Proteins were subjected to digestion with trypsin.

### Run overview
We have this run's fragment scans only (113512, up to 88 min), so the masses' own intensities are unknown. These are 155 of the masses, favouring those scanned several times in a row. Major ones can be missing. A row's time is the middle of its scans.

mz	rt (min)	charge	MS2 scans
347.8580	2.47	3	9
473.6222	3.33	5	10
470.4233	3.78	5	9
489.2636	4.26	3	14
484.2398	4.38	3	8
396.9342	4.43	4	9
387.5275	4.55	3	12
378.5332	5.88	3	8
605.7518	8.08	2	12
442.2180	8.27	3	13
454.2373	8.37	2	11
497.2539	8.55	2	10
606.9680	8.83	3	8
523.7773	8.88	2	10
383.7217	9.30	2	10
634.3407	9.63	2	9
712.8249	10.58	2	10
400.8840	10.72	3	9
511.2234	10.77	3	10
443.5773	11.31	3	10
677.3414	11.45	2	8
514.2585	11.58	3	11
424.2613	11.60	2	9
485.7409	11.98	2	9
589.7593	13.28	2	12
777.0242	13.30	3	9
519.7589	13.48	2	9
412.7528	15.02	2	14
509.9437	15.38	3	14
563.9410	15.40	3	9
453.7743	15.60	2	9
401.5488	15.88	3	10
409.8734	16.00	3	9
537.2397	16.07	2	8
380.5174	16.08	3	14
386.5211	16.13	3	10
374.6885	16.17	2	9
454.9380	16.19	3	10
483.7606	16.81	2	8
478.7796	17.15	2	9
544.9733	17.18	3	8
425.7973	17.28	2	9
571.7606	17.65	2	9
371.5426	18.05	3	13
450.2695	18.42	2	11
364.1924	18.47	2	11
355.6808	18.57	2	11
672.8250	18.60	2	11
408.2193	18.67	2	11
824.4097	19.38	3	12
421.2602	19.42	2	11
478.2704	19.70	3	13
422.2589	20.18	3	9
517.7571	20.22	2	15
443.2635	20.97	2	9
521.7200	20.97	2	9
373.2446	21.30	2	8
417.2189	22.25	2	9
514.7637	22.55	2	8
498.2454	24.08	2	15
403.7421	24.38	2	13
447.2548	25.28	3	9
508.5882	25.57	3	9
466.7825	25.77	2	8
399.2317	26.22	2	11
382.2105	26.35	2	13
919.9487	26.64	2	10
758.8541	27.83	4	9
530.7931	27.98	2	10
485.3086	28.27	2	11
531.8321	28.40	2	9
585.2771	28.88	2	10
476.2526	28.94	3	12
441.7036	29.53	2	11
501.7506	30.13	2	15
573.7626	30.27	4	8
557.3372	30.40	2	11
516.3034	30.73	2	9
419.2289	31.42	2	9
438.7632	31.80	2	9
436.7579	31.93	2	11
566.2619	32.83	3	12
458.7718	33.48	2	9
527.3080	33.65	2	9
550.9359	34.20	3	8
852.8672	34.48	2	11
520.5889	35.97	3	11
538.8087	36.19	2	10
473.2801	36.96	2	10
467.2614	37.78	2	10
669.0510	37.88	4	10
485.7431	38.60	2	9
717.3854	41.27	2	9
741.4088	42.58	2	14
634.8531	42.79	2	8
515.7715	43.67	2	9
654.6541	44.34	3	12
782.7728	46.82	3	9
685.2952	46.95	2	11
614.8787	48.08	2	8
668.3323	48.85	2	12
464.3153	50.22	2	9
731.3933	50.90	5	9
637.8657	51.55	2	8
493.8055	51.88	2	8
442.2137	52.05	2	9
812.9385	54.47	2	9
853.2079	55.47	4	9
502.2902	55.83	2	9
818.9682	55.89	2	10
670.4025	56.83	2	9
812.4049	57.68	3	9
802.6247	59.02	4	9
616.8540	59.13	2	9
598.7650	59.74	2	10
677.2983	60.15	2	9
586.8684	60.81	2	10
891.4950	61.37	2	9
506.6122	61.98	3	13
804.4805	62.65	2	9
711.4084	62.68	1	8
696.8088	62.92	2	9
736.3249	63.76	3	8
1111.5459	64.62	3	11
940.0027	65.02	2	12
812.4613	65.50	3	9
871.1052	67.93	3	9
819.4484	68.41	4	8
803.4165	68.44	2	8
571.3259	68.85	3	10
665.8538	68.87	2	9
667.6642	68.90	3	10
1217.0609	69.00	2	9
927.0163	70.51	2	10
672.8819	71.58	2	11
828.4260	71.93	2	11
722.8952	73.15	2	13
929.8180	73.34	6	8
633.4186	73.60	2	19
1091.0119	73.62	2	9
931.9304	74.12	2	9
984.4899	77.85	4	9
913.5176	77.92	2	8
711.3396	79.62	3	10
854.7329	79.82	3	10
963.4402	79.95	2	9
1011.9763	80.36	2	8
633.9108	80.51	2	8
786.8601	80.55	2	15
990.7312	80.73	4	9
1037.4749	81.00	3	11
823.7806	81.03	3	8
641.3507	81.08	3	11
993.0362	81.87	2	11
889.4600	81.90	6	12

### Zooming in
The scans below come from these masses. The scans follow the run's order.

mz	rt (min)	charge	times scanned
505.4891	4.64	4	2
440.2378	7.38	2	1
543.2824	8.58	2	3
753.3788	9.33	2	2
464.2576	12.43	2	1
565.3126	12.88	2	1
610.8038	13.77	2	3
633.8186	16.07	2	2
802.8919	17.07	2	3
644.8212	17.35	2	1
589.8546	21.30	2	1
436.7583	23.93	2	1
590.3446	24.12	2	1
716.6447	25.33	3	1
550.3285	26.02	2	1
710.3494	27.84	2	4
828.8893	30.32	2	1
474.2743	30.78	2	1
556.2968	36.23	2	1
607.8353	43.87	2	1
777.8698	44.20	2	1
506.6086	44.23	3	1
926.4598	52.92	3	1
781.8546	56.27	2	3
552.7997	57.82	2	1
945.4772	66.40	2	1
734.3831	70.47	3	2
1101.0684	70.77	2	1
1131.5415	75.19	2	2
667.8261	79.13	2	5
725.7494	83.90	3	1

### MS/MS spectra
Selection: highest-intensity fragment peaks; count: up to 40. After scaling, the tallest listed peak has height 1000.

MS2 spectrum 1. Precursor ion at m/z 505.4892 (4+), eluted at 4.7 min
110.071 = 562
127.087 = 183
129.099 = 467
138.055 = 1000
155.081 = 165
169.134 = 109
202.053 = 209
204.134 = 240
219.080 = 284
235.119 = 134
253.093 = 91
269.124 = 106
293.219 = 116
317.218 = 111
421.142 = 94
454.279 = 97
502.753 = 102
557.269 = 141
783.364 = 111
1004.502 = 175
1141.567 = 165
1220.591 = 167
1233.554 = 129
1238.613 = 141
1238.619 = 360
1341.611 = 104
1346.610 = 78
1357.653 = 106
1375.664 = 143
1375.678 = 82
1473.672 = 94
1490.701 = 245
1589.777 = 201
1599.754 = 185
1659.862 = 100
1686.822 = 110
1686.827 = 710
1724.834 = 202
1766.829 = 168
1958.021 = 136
Best match: AM[Oxidation]NPVDHPHGGGNHQHIGK
Confidence: 99%
Fragment matches:
110.071,Imm-H
155.081,b2-CH4SO+
204.134,y2+
219.080,b2+
269.124,b3-CH4SO+
317.218,y3+
454.279,y4+
502.753,y10++
1004.502,y10+
1141.567,y11+
1238.613,y12+
1375.678,y13+
1473.672,y14-NH3+
1490.701,y14+
1589.777,y15+
1686.822,y16+

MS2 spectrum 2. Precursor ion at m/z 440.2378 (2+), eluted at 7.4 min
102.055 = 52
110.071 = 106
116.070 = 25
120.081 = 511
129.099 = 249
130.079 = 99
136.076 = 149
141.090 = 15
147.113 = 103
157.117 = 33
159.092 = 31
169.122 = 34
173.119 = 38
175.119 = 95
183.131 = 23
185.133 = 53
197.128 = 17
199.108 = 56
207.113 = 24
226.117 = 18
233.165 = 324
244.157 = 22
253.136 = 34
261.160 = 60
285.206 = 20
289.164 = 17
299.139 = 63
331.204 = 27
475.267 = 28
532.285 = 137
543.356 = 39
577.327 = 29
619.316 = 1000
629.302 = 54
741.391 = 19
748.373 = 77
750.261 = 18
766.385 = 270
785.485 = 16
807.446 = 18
Best match: LFSGSNVR
Confidence: 90%
Fragment matches:
120.081,Imm-F
175.119,y1+
233.165,a2+
261.160,b2+
475.267,y4+
532.285,y5+
619.316,y6+
748.373,y7-H2O+
766.385,y7+

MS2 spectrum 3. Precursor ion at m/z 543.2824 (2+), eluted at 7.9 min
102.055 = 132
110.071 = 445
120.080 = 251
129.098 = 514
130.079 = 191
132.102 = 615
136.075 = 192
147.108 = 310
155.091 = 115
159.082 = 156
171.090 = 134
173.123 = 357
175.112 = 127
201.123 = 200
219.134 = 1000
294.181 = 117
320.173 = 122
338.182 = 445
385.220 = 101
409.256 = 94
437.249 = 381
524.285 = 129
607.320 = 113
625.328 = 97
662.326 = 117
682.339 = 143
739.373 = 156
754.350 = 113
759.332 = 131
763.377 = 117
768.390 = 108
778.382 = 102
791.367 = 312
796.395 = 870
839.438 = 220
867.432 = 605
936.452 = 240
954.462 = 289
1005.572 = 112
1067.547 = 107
Best match: ISHVSTGGGASL
Confidence: 50%
Also possible: LSHVSTGGGASL, 50%
The sequence fits with Ile and with Leu.
Fragment matches (best match):
110.071,Imm-H
132.102,y1+
201.123,b2+
219.134,y2+
320.173,b3-H2O+
338.182,b3+
409.256,a4+
437.249,b4+
524.285,b5+
607.320,b6-H2O+
625.328,b6+
739.373,b8+
778.382,b9-H2O+
796.395,b9+
839.438,a10+
867.432,b10+
936.452,b11-H2O+
954.462,b11+

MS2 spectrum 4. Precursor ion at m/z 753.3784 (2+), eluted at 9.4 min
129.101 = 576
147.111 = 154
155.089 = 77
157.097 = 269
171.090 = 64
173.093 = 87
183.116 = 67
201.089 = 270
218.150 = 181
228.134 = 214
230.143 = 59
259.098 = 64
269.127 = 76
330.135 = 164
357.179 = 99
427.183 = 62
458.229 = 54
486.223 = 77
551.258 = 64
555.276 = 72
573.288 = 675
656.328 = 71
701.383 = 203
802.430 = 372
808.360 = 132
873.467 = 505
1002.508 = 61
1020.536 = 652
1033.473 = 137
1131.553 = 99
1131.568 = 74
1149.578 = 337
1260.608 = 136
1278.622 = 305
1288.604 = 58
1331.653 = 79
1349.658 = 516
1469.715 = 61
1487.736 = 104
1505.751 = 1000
Best match: GVAEEFATKPEEAK
Confidence: 99%
Fragment matches:
129.101,a2+
147.111,y1+
157.097,b2+
173.093,int(AT)
218.150,y2+
228.134,b3+
357.179,b4+
427.183,int(PEEA)
458.229,y4-H2O+
486.223,b5+
555.276,y5-H2O+
573.288,y5+
701.383,y6+
802.430,y7+
873.467,y8+
1020.536,y9+
1131.568,y10-H2O+
1149.578,y10+
1260.608,y11-H2O+
1278.622,y11+
1288.604,b12+
1331.653,y12-H2O+
1349.658,y12+
1505.751,precursor+

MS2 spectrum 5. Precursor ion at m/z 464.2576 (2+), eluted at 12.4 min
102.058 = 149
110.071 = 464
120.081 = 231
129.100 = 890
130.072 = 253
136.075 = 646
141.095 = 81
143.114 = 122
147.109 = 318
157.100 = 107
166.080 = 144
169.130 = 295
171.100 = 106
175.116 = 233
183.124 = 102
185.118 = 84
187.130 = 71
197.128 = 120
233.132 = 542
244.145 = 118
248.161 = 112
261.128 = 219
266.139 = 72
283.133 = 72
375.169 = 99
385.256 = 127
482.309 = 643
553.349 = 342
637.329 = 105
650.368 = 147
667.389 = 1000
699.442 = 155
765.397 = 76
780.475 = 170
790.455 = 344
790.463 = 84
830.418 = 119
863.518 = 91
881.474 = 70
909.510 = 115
Best match: M[Oxidation]LNAPPLR
Confidence: 99%
Fragment matches:
175.116,y1+
197.128,b2-CH4SO+
233.132,a2+
261.128,b2+
375.169,b3+
385.256,y3+
482.309,y4+
553.349,y5+
650.368,y6-NH3+
667.389,y6+
780.475,y7+

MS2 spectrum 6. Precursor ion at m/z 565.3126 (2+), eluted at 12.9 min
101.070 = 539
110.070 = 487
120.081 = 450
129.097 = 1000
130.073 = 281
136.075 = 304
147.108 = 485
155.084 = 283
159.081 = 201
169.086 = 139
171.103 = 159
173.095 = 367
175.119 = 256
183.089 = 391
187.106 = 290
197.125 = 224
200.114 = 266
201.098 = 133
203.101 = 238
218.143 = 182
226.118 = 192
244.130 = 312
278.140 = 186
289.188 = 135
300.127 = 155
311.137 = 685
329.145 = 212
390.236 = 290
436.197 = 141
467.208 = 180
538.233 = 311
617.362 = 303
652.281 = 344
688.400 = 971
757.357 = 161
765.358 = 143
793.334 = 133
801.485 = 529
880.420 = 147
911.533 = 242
Best match: EAQIANITAAK
Confidence: 99%
Fragment matches:
101.070,Imm-Q
173.095,a2+
226.118,int(TAA-H2O)
244.130,int(TAA)
289.188,y3+
311.137,b3-H2O+
329.145,b3+
390.236,y4+
617.362,y6+
688.400,y7+
801.485,y8+
911.533,y9-H2O+

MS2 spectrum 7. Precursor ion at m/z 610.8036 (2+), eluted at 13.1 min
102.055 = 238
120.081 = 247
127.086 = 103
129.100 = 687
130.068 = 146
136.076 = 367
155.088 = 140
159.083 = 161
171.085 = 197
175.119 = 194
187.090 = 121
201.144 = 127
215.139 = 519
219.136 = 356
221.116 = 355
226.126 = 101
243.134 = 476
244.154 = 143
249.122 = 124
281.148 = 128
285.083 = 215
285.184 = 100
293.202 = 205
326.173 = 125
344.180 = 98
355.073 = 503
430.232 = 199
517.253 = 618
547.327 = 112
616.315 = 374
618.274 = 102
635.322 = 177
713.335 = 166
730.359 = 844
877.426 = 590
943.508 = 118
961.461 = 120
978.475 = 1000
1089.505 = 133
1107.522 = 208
Best match: LETFNVNNNR
Confidence: 99%
Fragment matches:
102.055,Imm-E
120.081,Imm-F
175.119,y1+
215.139,a2+
243.134,b2+
249.122,int(TF)
326.173,b3-H2O+
344.180,b3+
517.253,y4+
616.315,y5+
713.335,y6-NH3+
730.359,y6+
877.426,y7+
978.475,y8+
1089.505,y9-H2O+
1107.522,y9+

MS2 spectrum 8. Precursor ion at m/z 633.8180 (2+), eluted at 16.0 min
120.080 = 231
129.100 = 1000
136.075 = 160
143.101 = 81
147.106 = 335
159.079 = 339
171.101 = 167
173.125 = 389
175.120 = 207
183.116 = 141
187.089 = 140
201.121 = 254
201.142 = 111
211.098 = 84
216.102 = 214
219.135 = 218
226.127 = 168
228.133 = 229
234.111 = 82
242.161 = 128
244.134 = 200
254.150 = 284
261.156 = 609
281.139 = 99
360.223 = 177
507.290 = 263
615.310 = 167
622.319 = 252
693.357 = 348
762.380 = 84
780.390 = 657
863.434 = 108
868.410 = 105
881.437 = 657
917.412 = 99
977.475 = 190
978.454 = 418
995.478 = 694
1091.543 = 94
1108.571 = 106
Best match: ASLNTSADFVNK
Confidence: 99%
Fragment matches:
120.080,Imm-F
159.079,b2+
201.121,int(SL)
228.133,int(LN)
254.150,b3-H2O+
261.156,y2+
360.223,y3+
507.290,y4+
622.319,y5+
693.357,y6+
762.380,y7-H2O+
780.390,y7+
863.434,y8-H2O+
881.437,y8+
977.475,y9-H2O+
978.454,y9-NH3+
995.478,y9+
1091.543,y10-NH3+
1108.571,y10+

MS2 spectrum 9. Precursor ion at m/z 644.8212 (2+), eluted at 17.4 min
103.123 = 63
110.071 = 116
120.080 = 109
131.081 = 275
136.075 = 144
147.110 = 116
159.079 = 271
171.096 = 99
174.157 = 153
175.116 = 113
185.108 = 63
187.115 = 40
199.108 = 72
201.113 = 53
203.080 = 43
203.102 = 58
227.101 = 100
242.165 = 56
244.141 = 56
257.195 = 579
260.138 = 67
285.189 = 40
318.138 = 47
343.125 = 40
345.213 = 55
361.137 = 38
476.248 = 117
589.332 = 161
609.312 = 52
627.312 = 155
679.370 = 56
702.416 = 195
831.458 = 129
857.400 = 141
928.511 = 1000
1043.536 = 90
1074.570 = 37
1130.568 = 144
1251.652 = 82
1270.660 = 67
Best match: SASDPELLTAER
Confidence: 99%
Fragment matches:
131.081,a2+
159.079,b2+
175.116,y1+
199.108,int(PE-CO)
227.101,int(PE)
343.125,b4-H2O+
361.137,b4+
476.248,y4+
589.332,y5+
702.416,y6+
831.458,y7+
928.511,y8+
1043.536,y9+
1130.568,y10+

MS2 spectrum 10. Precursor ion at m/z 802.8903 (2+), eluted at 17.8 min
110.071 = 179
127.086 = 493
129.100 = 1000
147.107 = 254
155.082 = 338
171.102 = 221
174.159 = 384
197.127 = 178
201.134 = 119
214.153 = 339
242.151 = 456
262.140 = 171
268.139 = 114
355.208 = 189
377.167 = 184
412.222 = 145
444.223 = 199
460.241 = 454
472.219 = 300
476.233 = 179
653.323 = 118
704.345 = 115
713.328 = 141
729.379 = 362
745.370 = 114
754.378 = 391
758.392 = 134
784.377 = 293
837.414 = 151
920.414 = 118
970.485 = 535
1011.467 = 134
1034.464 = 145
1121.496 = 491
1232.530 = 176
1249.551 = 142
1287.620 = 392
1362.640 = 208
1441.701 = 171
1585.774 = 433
Best match: QLLQSNTDEVVDDK via the M+1 peak
Confidence: 90%
Fragment matches:
214.153,a2+
242.151,b2+
262.140,y2+
377.167,y3+
476.233,y4+
704.345,y6+
920.414,y8+
1011.467,b9-H2O+
1034.464,y9+
1121.496,y10+
1232.530,y11-NH3+
1249.551,y11+
1362.640,y12+

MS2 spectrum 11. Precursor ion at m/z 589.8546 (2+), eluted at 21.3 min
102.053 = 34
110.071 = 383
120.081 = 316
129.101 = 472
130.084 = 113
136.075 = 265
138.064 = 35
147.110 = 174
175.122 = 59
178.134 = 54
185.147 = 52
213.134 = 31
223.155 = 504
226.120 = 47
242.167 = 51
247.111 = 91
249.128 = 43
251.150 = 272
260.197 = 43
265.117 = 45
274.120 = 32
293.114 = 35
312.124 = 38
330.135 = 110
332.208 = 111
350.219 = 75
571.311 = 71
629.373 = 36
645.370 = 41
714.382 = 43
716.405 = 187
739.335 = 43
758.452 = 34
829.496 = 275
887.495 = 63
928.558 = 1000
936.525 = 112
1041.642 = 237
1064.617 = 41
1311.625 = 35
Best match: HIVISLVNGAR
Confidence: 99%
Fragment matches:
110.071,Imm-H
175.122,y1+
223.155,a2+
251.150,b2+
350.219,b3+
629.373,y6+
716.405,y7+
829.496,y8+
928.558,y9+
1041.642,y10+

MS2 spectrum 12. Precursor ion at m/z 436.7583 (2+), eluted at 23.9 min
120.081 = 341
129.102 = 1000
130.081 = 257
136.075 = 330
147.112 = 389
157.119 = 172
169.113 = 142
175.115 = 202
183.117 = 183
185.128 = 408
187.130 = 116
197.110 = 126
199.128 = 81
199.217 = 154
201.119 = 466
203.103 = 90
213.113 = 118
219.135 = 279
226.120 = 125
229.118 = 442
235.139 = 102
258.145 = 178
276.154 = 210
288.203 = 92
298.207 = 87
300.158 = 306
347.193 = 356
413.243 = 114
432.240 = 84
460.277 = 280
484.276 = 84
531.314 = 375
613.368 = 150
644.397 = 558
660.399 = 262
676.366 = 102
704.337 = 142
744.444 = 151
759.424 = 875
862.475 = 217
Best match: IDLALAEK
Confidence: 98%
Fragment matches:
129.102,y1-H2O+
147.112,y1+
229.118,b2+
258.145,y2-H2O+
276.154,y2+
300.158,int(DLA)
347.193,y3+
413.243,b4+
460.277,y4+
531.314,y5+
644.397,y6+
759.424,y7+

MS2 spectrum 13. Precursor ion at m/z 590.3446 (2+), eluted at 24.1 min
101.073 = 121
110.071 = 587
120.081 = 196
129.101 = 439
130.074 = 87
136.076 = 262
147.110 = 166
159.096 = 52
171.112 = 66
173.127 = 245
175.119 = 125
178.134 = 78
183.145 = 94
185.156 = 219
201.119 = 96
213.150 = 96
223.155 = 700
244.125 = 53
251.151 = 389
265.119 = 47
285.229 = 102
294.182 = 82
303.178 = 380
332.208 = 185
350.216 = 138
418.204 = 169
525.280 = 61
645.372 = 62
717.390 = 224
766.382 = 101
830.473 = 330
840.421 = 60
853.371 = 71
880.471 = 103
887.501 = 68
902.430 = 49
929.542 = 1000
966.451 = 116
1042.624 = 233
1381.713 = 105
Compared with scan 11, this peptide measures about 0.98 Da heavier. The peaks in common include that scan's b2+, b3+ and y1+. Moved by the same mass: scan 11's y7+ to 717.390, y8+ to 830.473, y9+ to 929.542, y10+ to 1042.624.
Best match: HIVISLVN[Deamidated]GAR
Confidence: 98%
Fragment matches:
110.071,Imm-H
175.119,y1+
223.155,a2+
251.151,b2+
303.178,y3+
350.216,b3+
418.204,y4+
717.390,y7+
830.473,y8+
929.542,y9+
1042.624,y10+

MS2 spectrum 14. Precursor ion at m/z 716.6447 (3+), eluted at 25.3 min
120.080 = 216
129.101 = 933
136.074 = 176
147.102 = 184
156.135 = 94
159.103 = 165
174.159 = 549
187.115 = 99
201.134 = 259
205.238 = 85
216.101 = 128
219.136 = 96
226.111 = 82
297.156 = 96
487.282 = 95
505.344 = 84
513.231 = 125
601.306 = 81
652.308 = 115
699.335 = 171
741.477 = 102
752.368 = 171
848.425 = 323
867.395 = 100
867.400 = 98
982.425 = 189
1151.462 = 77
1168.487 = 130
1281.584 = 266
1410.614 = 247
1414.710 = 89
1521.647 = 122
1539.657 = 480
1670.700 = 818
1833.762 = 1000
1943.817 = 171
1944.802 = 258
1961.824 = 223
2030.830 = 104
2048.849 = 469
Best match: VSQYMEELADDDEERYR
Confidence: 99%
Fragment matches:
136.074,Imm-Y
297.156,b3-H2O+
752.368,y5+
867.395,y6+
982.425,y7+
1151.462,y9-NH3+
1168.487,y9+
1281.584,y10+
1410.614,y11+
1521.647,y12-H2O+
1539.657,y12+
1670.700,y13+
1833.762,y14+
1943.817,y15-H2O+
1944.802,y15-NH3+
1961.824,y15+
2030.830,y16-H2O+
2048.849,y16+

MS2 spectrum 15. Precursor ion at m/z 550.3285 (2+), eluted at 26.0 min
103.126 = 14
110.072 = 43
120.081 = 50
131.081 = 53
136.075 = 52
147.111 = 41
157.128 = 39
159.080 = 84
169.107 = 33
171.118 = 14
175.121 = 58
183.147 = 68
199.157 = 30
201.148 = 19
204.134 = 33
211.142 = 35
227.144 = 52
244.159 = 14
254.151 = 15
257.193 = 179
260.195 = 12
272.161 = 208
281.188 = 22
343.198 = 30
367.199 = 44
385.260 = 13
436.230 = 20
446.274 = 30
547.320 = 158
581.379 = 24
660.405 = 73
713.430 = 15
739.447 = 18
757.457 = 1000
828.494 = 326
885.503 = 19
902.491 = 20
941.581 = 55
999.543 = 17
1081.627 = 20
Best match: SAIAPITGTIR
Confidence: 50%
Also possible: SAIAPITGTLR, 50%
The sequence fits with Ile and with Leu.
Fragment matches (best match):
131.081,a2+
175.121,y1+
211.142,int(PI)
254.151,b3-H2O+
272.161,b3+
343.198,b4+
446.274,y4+
547.320,y5+
660.405,y6+
739.447,y7-H2O+
757.457,y7+
828.494,y8+
941.581,y9+

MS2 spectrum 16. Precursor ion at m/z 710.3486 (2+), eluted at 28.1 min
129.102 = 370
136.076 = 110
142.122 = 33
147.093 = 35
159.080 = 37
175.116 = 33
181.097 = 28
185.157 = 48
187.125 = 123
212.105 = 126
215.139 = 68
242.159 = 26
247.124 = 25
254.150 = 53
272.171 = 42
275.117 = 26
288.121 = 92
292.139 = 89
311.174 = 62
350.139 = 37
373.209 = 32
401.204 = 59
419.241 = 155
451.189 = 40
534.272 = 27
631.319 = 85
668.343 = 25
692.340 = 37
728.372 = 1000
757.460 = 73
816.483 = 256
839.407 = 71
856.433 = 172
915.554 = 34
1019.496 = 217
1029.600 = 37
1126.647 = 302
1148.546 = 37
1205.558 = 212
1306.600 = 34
Best match: LTGEYQPPDFPR
Confidence: 99%
Fragment matches:
136.076,Imm-Y
175.116,y1+
215.139,b2+
254.150,b3-H2O+
272.171,y2+
288.121,int(TGE)
373.209,a4+
401.204,b4+
419.241,y3+
534.272,y4+
631.319,y5+
728.372,y6+
839.407,y7-NH3+
856.433,y7+
1019.496,y8+
1205.558,y10+
1306.600,y11+

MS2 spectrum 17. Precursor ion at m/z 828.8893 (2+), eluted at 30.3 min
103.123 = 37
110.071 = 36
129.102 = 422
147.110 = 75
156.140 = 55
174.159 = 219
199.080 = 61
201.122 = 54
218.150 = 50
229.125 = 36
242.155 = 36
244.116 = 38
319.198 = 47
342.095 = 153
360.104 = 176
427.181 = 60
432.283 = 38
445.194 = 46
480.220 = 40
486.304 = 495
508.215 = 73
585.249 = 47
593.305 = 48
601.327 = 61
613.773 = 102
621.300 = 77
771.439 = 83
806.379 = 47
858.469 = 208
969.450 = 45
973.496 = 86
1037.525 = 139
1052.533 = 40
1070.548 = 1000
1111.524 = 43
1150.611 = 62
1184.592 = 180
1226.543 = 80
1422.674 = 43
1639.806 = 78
Best match: EDDLNPDSGLDPTIR
Confidence: 99%
Fragment matches:
342.095,b3-H2O+
360.104,b3+
486.304,y4+
585.249,int(PDSGLD)
601.327,y5+
771.439,y7+
858.469,y8+
973.496,y9+
1052.533,y10-H2O+
1070.548,y10+
1184.592,y11+

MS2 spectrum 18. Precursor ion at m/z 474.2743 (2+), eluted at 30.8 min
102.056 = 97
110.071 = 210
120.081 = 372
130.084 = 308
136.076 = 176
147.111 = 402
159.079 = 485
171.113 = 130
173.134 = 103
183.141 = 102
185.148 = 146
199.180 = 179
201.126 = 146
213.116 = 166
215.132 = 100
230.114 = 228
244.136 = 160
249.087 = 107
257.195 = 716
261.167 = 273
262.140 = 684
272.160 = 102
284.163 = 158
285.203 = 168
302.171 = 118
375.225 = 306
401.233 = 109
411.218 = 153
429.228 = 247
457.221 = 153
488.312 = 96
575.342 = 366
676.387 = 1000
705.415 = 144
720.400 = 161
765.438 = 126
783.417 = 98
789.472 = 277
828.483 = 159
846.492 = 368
Best match: TGLTSLIDK
Confidence: 99%
Fragment matches:
130.084,y1-NH3+
147.111,y1+
159.079,b2+
171.113,int(GL)
201.126,int(SL)
262.140,y2+
272.160,b3+
284.163,int(LTS-H2O)
302.171,int(LTS)
375.225,y3+
488.312,y4+
575.342,y5+
676.387,y6+
783.417,b8-H2O+
789.472,y7+
828.483,y8-H2O+
846.492,y8+

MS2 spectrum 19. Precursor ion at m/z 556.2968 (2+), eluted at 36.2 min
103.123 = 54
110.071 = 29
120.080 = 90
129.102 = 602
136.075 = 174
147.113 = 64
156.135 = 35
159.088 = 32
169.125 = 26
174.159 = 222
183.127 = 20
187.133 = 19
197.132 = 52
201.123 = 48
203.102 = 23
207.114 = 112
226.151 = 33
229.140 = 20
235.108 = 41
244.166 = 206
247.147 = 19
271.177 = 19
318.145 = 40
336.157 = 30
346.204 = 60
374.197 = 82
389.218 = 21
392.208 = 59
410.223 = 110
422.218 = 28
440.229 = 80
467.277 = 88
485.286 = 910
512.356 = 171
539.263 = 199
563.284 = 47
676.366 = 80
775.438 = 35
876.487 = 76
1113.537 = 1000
Best match: AYTVLFGDPK via the M+1 peak
Confidence: 99%
Fragment matches:
120.080,Imm-F
129.102,y1-H2O+
136.075,Imm-Y
147.113,y1+
207.114,a2+
235.108,b2+
244.166,y2+
318.145,b3-H2O+
336.157,b3+
563.284,y5+
676.366,y6+
775.438,y7+
876.487,y8+

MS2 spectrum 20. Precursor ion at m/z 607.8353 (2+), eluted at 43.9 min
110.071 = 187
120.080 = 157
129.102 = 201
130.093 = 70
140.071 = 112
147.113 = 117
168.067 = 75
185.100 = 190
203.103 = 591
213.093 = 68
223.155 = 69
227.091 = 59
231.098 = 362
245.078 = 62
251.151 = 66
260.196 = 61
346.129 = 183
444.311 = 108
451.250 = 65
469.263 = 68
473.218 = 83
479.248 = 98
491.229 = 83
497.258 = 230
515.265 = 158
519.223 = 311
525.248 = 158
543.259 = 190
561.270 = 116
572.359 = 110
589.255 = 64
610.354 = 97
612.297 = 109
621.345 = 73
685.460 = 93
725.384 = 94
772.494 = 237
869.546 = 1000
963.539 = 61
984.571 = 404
Best match: TEDPSLQALLK
Confidence: 99%
Fragment matches:
129.102,y1-H2O+
147.113,y1+
203.103,a2+
231.098,b2+
245.078,int(ED)
260.196,y2+
346.129,b3+
610.354,int(PSLQAL)
685.460,y6+
772.494,y7+
869.546,y8+
984.571,y9+

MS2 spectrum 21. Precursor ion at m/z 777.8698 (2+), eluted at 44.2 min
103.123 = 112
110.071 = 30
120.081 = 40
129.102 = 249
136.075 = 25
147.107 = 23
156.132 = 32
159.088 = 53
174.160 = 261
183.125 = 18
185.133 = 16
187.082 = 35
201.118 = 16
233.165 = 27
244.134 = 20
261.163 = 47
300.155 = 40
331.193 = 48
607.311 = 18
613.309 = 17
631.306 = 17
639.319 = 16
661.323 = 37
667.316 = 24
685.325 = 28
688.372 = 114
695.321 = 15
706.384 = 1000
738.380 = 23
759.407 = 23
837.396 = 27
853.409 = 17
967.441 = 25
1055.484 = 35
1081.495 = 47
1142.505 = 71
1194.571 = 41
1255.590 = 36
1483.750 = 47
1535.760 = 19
Best match: GEILSSMTEFEPSK
Confidence: 90%
Fragment matches:
120.081,Imm-F
129.102,y1-H2O+
300.155,b3+
331.193,y3+
607.311,y5+
837.396,y7+
1055.484,y9+
1142.505,y10+
1255.590,y11+

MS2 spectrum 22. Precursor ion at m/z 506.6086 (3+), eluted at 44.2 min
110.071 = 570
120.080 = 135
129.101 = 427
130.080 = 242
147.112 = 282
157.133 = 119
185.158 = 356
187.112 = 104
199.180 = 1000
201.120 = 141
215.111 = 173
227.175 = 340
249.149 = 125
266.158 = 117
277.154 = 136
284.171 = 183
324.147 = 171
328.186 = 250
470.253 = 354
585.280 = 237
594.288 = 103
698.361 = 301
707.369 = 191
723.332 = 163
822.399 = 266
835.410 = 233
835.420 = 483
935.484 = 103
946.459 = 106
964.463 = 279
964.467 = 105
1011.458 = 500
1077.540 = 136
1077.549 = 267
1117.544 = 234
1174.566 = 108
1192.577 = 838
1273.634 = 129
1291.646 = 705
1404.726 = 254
Best match: ILVDLEHLDWHK
Confidence: 99%
Fragment matches:
110.071,Imm-H
129.101,y1-H2O+
147.112,y1+
199.180,a2+
227.175,b2+
284.171,y2+
324.147,int(WH)
328.186,int(LVD)
470.253,y3+
585.280,y4+
698.361,y5+
835.420,y6+
946.459,y7-H2O+
964.463,y7+
1077.549,y8+
1174.566,y9-H2O+
1192.577,y9+
1273.634,y10-H2O+
1291.646,y10+
1404.726,y11+

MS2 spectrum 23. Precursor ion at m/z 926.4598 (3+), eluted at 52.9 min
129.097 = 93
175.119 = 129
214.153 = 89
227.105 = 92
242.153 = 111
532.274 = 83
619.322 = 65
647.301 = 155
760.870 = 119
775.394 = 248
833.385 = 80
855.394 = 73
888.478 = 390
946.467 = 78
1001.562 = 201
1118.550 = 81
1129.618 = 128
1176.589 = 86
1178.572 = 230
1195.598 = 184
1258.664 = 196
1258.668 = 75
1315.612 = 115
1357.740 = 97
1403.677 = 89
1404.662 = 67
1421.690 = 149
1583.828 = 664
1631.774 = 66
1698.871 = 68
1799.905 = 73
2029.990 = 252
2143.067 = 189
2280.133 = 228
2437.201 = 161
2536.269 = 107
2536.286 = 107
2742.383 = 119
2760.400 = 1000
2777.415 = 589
Best match: YPWLSHGDLYTLGGVTAIQEM[Oxidation]QGPK
Confidence: 60%
Fragment matches:
833.385,y7+
946.467,y8+
1118.550,y10+
1315.612,b11-H2O+

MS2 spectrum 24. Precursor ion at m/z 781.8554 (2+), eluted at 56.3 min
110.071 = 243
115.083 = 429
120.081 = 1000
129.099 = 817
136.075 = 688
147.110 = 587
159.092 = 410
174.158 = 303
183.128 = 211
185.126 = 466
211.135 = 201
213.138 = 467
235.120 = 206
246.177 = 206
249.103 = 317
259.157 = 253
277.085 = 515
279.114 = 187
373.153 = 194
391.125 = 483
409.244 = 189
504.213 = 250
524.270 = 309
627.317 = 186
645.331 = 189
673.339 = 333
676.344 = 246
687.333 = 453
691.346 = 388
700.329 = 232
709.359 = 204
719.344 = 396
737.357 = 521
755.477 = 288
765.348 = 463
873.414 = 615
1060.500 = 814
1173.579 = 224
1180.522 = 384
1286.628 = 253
Best match: M[Oxidation]ENIWWYDYVK
Confidence: 99%
Fragment matches:
136.075,Imm-Y
147.110,y1+
159.092,Imm-W
246.177,y2+
277.085,b2+
391.125,b3+
409.244,y3+
504.213,b4+
524.270,y4+
687.333,y5+
873.414,y6+
1286.628,y9+

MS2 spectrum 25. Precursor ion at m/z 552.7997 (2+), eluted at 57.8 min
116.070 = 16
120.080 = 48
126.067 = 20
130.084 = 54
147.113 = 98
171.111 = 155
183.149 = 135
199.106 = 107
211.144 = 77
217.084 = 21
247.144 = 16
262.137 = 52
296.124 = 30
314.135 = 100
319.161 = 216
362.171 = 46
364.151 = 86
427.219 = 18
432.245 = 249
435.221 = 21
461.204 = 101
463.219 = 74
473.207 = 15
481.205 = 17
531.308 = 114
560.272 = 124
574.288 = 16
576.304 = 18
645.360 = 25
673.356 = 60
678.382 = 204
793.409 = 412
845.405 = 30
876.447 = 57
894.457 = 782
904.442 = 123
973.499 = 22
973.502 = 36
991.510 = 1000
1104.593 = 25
Best match: LPTDFVIGDK
Confidence: 99%
Fragment matches:
120.080,Imm-F
130.084,y1-NH3+
147.113,y1+
171.111,int(IG)
183.149,a2+
199.106,int(PT)
211.144,b2+
217.084,int(TD)
247.144,int(FV)
262.137,y2+
296.124,int(PTD-H2O)
314.135,int(PTD)
319.161,y3+
362.171,int(DFV)
364.151,int(TDF)
427.219,b4+
432.245,y4+
461.204,int(PTDF)
463.219,int(TDFV)
531.308,y5+
560.272,int(PTDFV)
574.288,b5+
645.360,a6+
673.356,b6+
678.382,y6+
793.409,y7+
876.447,y8-H2O+
894.457,y8+
973.499,y9-H2O+
991.510,y9+
1104.593,precursor+

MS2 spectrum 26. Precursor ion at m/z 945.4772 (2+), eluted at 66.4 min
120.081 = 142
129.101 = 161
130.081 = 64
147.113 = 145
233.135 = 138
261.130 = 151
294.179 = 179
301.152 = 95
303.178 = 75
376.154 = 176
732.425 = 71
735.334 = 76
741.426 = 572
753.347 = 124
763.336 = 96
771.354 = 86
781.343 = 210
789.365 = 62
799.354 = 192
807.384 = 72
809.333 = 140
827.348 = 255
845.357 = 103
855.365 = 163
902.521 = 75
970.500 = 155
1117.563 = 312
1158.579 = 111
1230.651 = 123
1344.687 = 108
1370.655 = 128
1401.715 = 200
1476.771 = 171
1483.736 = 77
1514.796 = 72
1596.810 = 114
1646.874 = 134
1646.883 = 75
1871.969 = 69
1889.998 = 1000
Best match: M[Oxidation]LDLGNLFNDPELVQR
Confidence: 99%
Fragment matches:
120.081,Imm-F
233.135,a2+
261.130,b2+
303.178,y2+
376.154,b3+
741.426,y6+
970.500,y8+
1117.563,y9+
1230.651,y10+
1344.687,y11+
1401.715,y12+
1514.796,y13+

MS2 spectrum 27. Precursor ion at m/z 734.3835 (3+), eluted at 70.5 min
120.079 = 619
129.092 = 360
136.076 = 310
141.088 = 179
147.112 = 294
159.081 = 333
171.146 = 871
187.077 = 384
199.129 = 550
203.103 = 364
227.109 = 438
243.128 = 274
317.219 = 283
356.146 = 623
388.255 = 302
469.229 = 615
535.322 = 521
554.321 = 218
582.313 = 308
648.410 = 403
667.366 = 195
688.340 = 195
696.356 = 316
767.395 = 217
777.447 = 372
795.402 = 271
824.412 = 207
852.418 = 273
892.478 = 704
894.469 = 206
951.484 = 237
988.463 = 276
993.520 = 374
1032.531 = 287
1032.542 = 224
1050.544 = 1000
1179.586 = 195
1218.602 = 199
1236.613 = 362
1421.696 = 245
Best match: VVPEELLGGAGEGTDELFAGLK
Confidence: 99%
Fragment matches:
120.079,Imm-F
147.112,y1+
317.219,y3+
356.146,int(PEE)
388.255,y4+
469.229,int(PEEL)
535.322,y5+
582.313,int(PEELL)
648.410,y6+
667.366,b6+
777.447,y7+
892.478,y8+
993.520,y9+
1032.531,y10-H2O+
1050.544,y10+
1179.586,y11+
1218.602,y12-H2O+
1236.613,y12+
1421.696,y15+

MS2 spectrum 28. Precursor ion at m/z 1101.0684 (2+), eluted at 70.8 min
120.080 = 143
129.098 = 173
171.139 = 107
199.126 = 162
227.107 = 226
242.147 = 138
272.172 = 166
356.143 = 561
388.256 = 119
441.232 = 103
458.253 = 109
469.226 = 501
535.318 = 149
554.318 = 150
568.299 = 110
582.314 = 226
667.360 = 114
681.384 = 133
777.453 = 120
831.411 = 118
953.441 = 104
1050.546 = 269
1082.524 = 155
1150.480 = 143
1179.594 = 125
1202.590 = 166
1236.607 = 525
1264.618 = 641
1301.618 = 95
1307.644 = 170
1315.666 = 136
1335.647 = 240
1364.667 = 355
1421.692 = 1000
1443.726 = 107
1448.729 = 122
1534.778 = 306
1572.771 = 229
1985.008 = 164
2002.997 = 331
The same neutral mass as scan 27, in a different charge state and at about the same time. The peaks in common include scan 27's b6+, y4+, y5+, y7+, y10+, y11+, y12+ and y15+.
Best match: VVPEELLGGAGEGTDELFAGLK
Confidence: 99%
Fragment matches:
120.080,Imm-F
356.143,int(PEE)
388.256,y4+
469.226,int(PEEL)
535.318,y5+
582.314,int(PEELL)
667.360,b6+
777.453,y7+
1050.546,y10+
1179.594,y11+
1236.607,y12+
1307.644,y13+
1364.667,y14+
1421.692,y15+
1534.778,y16+
1985.008,y20-H2O+
2002.997,y20+

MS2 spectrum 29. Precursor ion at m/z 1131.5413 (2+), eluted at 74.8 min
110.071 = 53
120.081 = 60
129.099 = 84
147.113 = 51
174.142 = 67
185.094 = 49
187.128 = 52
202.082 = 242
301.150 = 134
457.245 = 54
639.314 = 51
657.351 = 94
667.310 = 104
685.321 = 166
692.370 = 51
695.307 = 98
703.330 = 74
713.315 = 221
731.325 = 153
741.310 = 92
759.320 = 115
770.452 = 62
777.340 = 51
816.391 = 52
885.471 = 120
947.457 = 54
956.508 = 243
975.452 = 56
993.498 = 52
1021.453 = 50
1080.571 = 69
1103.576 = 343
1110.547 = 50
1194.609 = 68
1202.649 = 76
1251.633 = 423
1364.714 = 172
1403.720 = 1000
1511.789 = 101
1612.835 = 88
Best match: DLDM[Oxidation]SATFIGNSTSIQELFR via the M+1 peak
Confidence: 90%
Fragment matches:
120.081,Imm-F
692.370,y5+
1080.571,y9+
1194.609,y10+
1251.633,y11+
1364.714,y12+
1511.789,y13+
1612.835,y14+

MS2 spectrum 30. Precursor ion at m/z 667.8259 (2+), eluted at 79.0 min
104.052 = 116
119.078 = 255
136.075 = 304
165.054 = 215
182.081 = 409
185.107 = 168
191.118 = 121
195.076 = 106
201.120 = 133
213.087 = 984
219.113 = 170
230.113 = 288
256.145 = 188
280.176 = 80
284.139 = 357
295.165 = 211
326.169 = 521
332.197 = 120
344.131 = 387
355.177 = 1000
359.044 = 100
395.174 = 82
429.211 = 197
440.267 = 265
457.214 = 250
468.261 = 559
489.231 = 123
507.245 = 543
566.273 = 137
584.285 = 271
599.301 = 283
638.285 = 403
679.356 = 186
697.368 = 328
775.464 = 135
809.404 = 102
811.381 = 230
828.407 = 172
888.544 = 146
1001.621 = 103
Best match: TQPWAIMPDLY
Confidence: 99%
Fragment matches:
104.052,Imm-M
136.075,Imm-Y
182.081,y1+
213.087,b2-NH3+
230.113,b2+
256.145,int(PW-CO)
284.139,int(PW)
295.165,y2+
326.169,int(PDL)
355.177,int(PWA)
457.214,int(IMPD)
468.261,int(PWAI)
489.231,y4-H2O+
507.245,y4+
566.273,b5-H2O+
584.285,b5+
599.301,int(PWAIM)
638.285,y5+
679.356,b6-H2O+
697.368,b6+
811.381,b7-NH3+
828.407,b7+

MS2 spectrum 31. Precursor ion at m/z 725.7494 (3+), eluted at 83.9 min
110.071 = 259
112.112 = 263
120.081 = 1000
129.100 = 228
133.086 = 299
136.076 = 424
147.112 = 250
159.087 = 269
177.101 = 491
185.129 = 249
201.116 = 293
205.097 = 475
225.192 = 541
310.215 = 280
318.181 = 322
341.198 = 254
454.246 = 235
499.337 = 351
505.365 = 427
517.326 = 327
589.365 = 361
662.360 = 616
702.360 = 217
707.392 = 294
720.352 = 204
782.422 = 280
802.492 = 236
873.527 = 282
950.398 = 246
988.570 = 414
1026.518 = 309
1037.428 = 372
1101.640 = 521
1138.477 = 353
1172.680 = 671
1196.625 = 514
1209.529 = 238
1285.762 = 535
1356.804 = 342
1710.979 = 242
Best match: GFLFGPSLALAIDAGFVPVRK
Confidence: 99%
Fragment matches:
120.081,Imm-F
129.100,y1-H2O+
147.112,y1+
177.101,a2+
185.129,int(LA)
205.097,b2+
318.181,b3+
499.337,y4+
802.492,y7+
873.527,y8+
988.570,y9+
1101.640,y10+
1172.680,y11+
1285.762,y12+
1356.804,y13+
1710.979,y17+

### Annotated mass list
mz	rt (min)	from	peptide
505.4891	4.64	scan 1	AM[Oxidation]NPVDHPHGGGNHQHIGK
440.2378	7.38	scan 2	LFSGSNVR
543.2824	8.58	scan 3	ISHVSTGGGASL (I or L uncertain)
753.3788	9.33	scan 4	GVAEEFATKPEEAK
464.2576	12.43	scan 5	M[Oxidation]LNAPPLR
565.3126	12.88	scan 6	EAQIANITAAK
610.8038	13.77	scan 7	LETFNVNNNR
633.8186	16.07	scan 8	ASLNTSADFVNK
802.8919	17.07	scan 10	QLLQSNTDEVVDDK via the M+1 peak
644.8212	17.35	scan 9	SASDPELLTAER
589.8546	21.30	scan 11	HIVISLVNGAR
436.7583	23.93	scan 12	IDLALAEK
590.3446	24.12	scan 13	HIVISLVN[Deamidated]GAR
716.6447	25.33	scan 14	VSQYMEELADDDEERYR
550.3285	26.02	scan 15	SAIAPITGTIR (I or L uncertain)
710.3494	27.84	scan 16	LTGEYQPPDFPR
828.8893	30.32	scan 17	EDDLNPDSGLDPTIR
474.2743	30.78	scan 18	TGLTSLIDK
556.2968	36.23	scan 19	AYTVLFGDPK via the M+1 peak
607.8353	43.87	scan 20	TEDPSLQALLK
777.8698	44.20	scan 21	GEILSSMTEFEPSK
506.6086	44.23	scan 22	ILVDLEHLDWHK
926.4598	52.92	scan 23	YPWLSHGDLYTLGGVTAIQEM[Oxidation]QGPK (uncertain)
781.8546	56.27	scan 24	M[Oxidation]ENIWWYDYVK
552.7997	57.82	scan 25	LPTDFVIGDK
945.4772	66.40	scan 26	M[Oxidation]LDLGNLFNDPELVQR
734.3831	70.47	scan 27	VVPEELLGGAGEGTDELFAGLK
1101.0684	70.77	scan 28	VVPEELLGGAGEGTDELFAGLK
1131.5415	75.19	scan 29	DLDM[Oxidation]SATFIGNSTSIQELFR via the M+1 peak
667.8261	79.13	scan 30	TQPWAIMPDLY
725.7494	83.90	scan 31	GFLFGPSLALAIDAGFVPVRK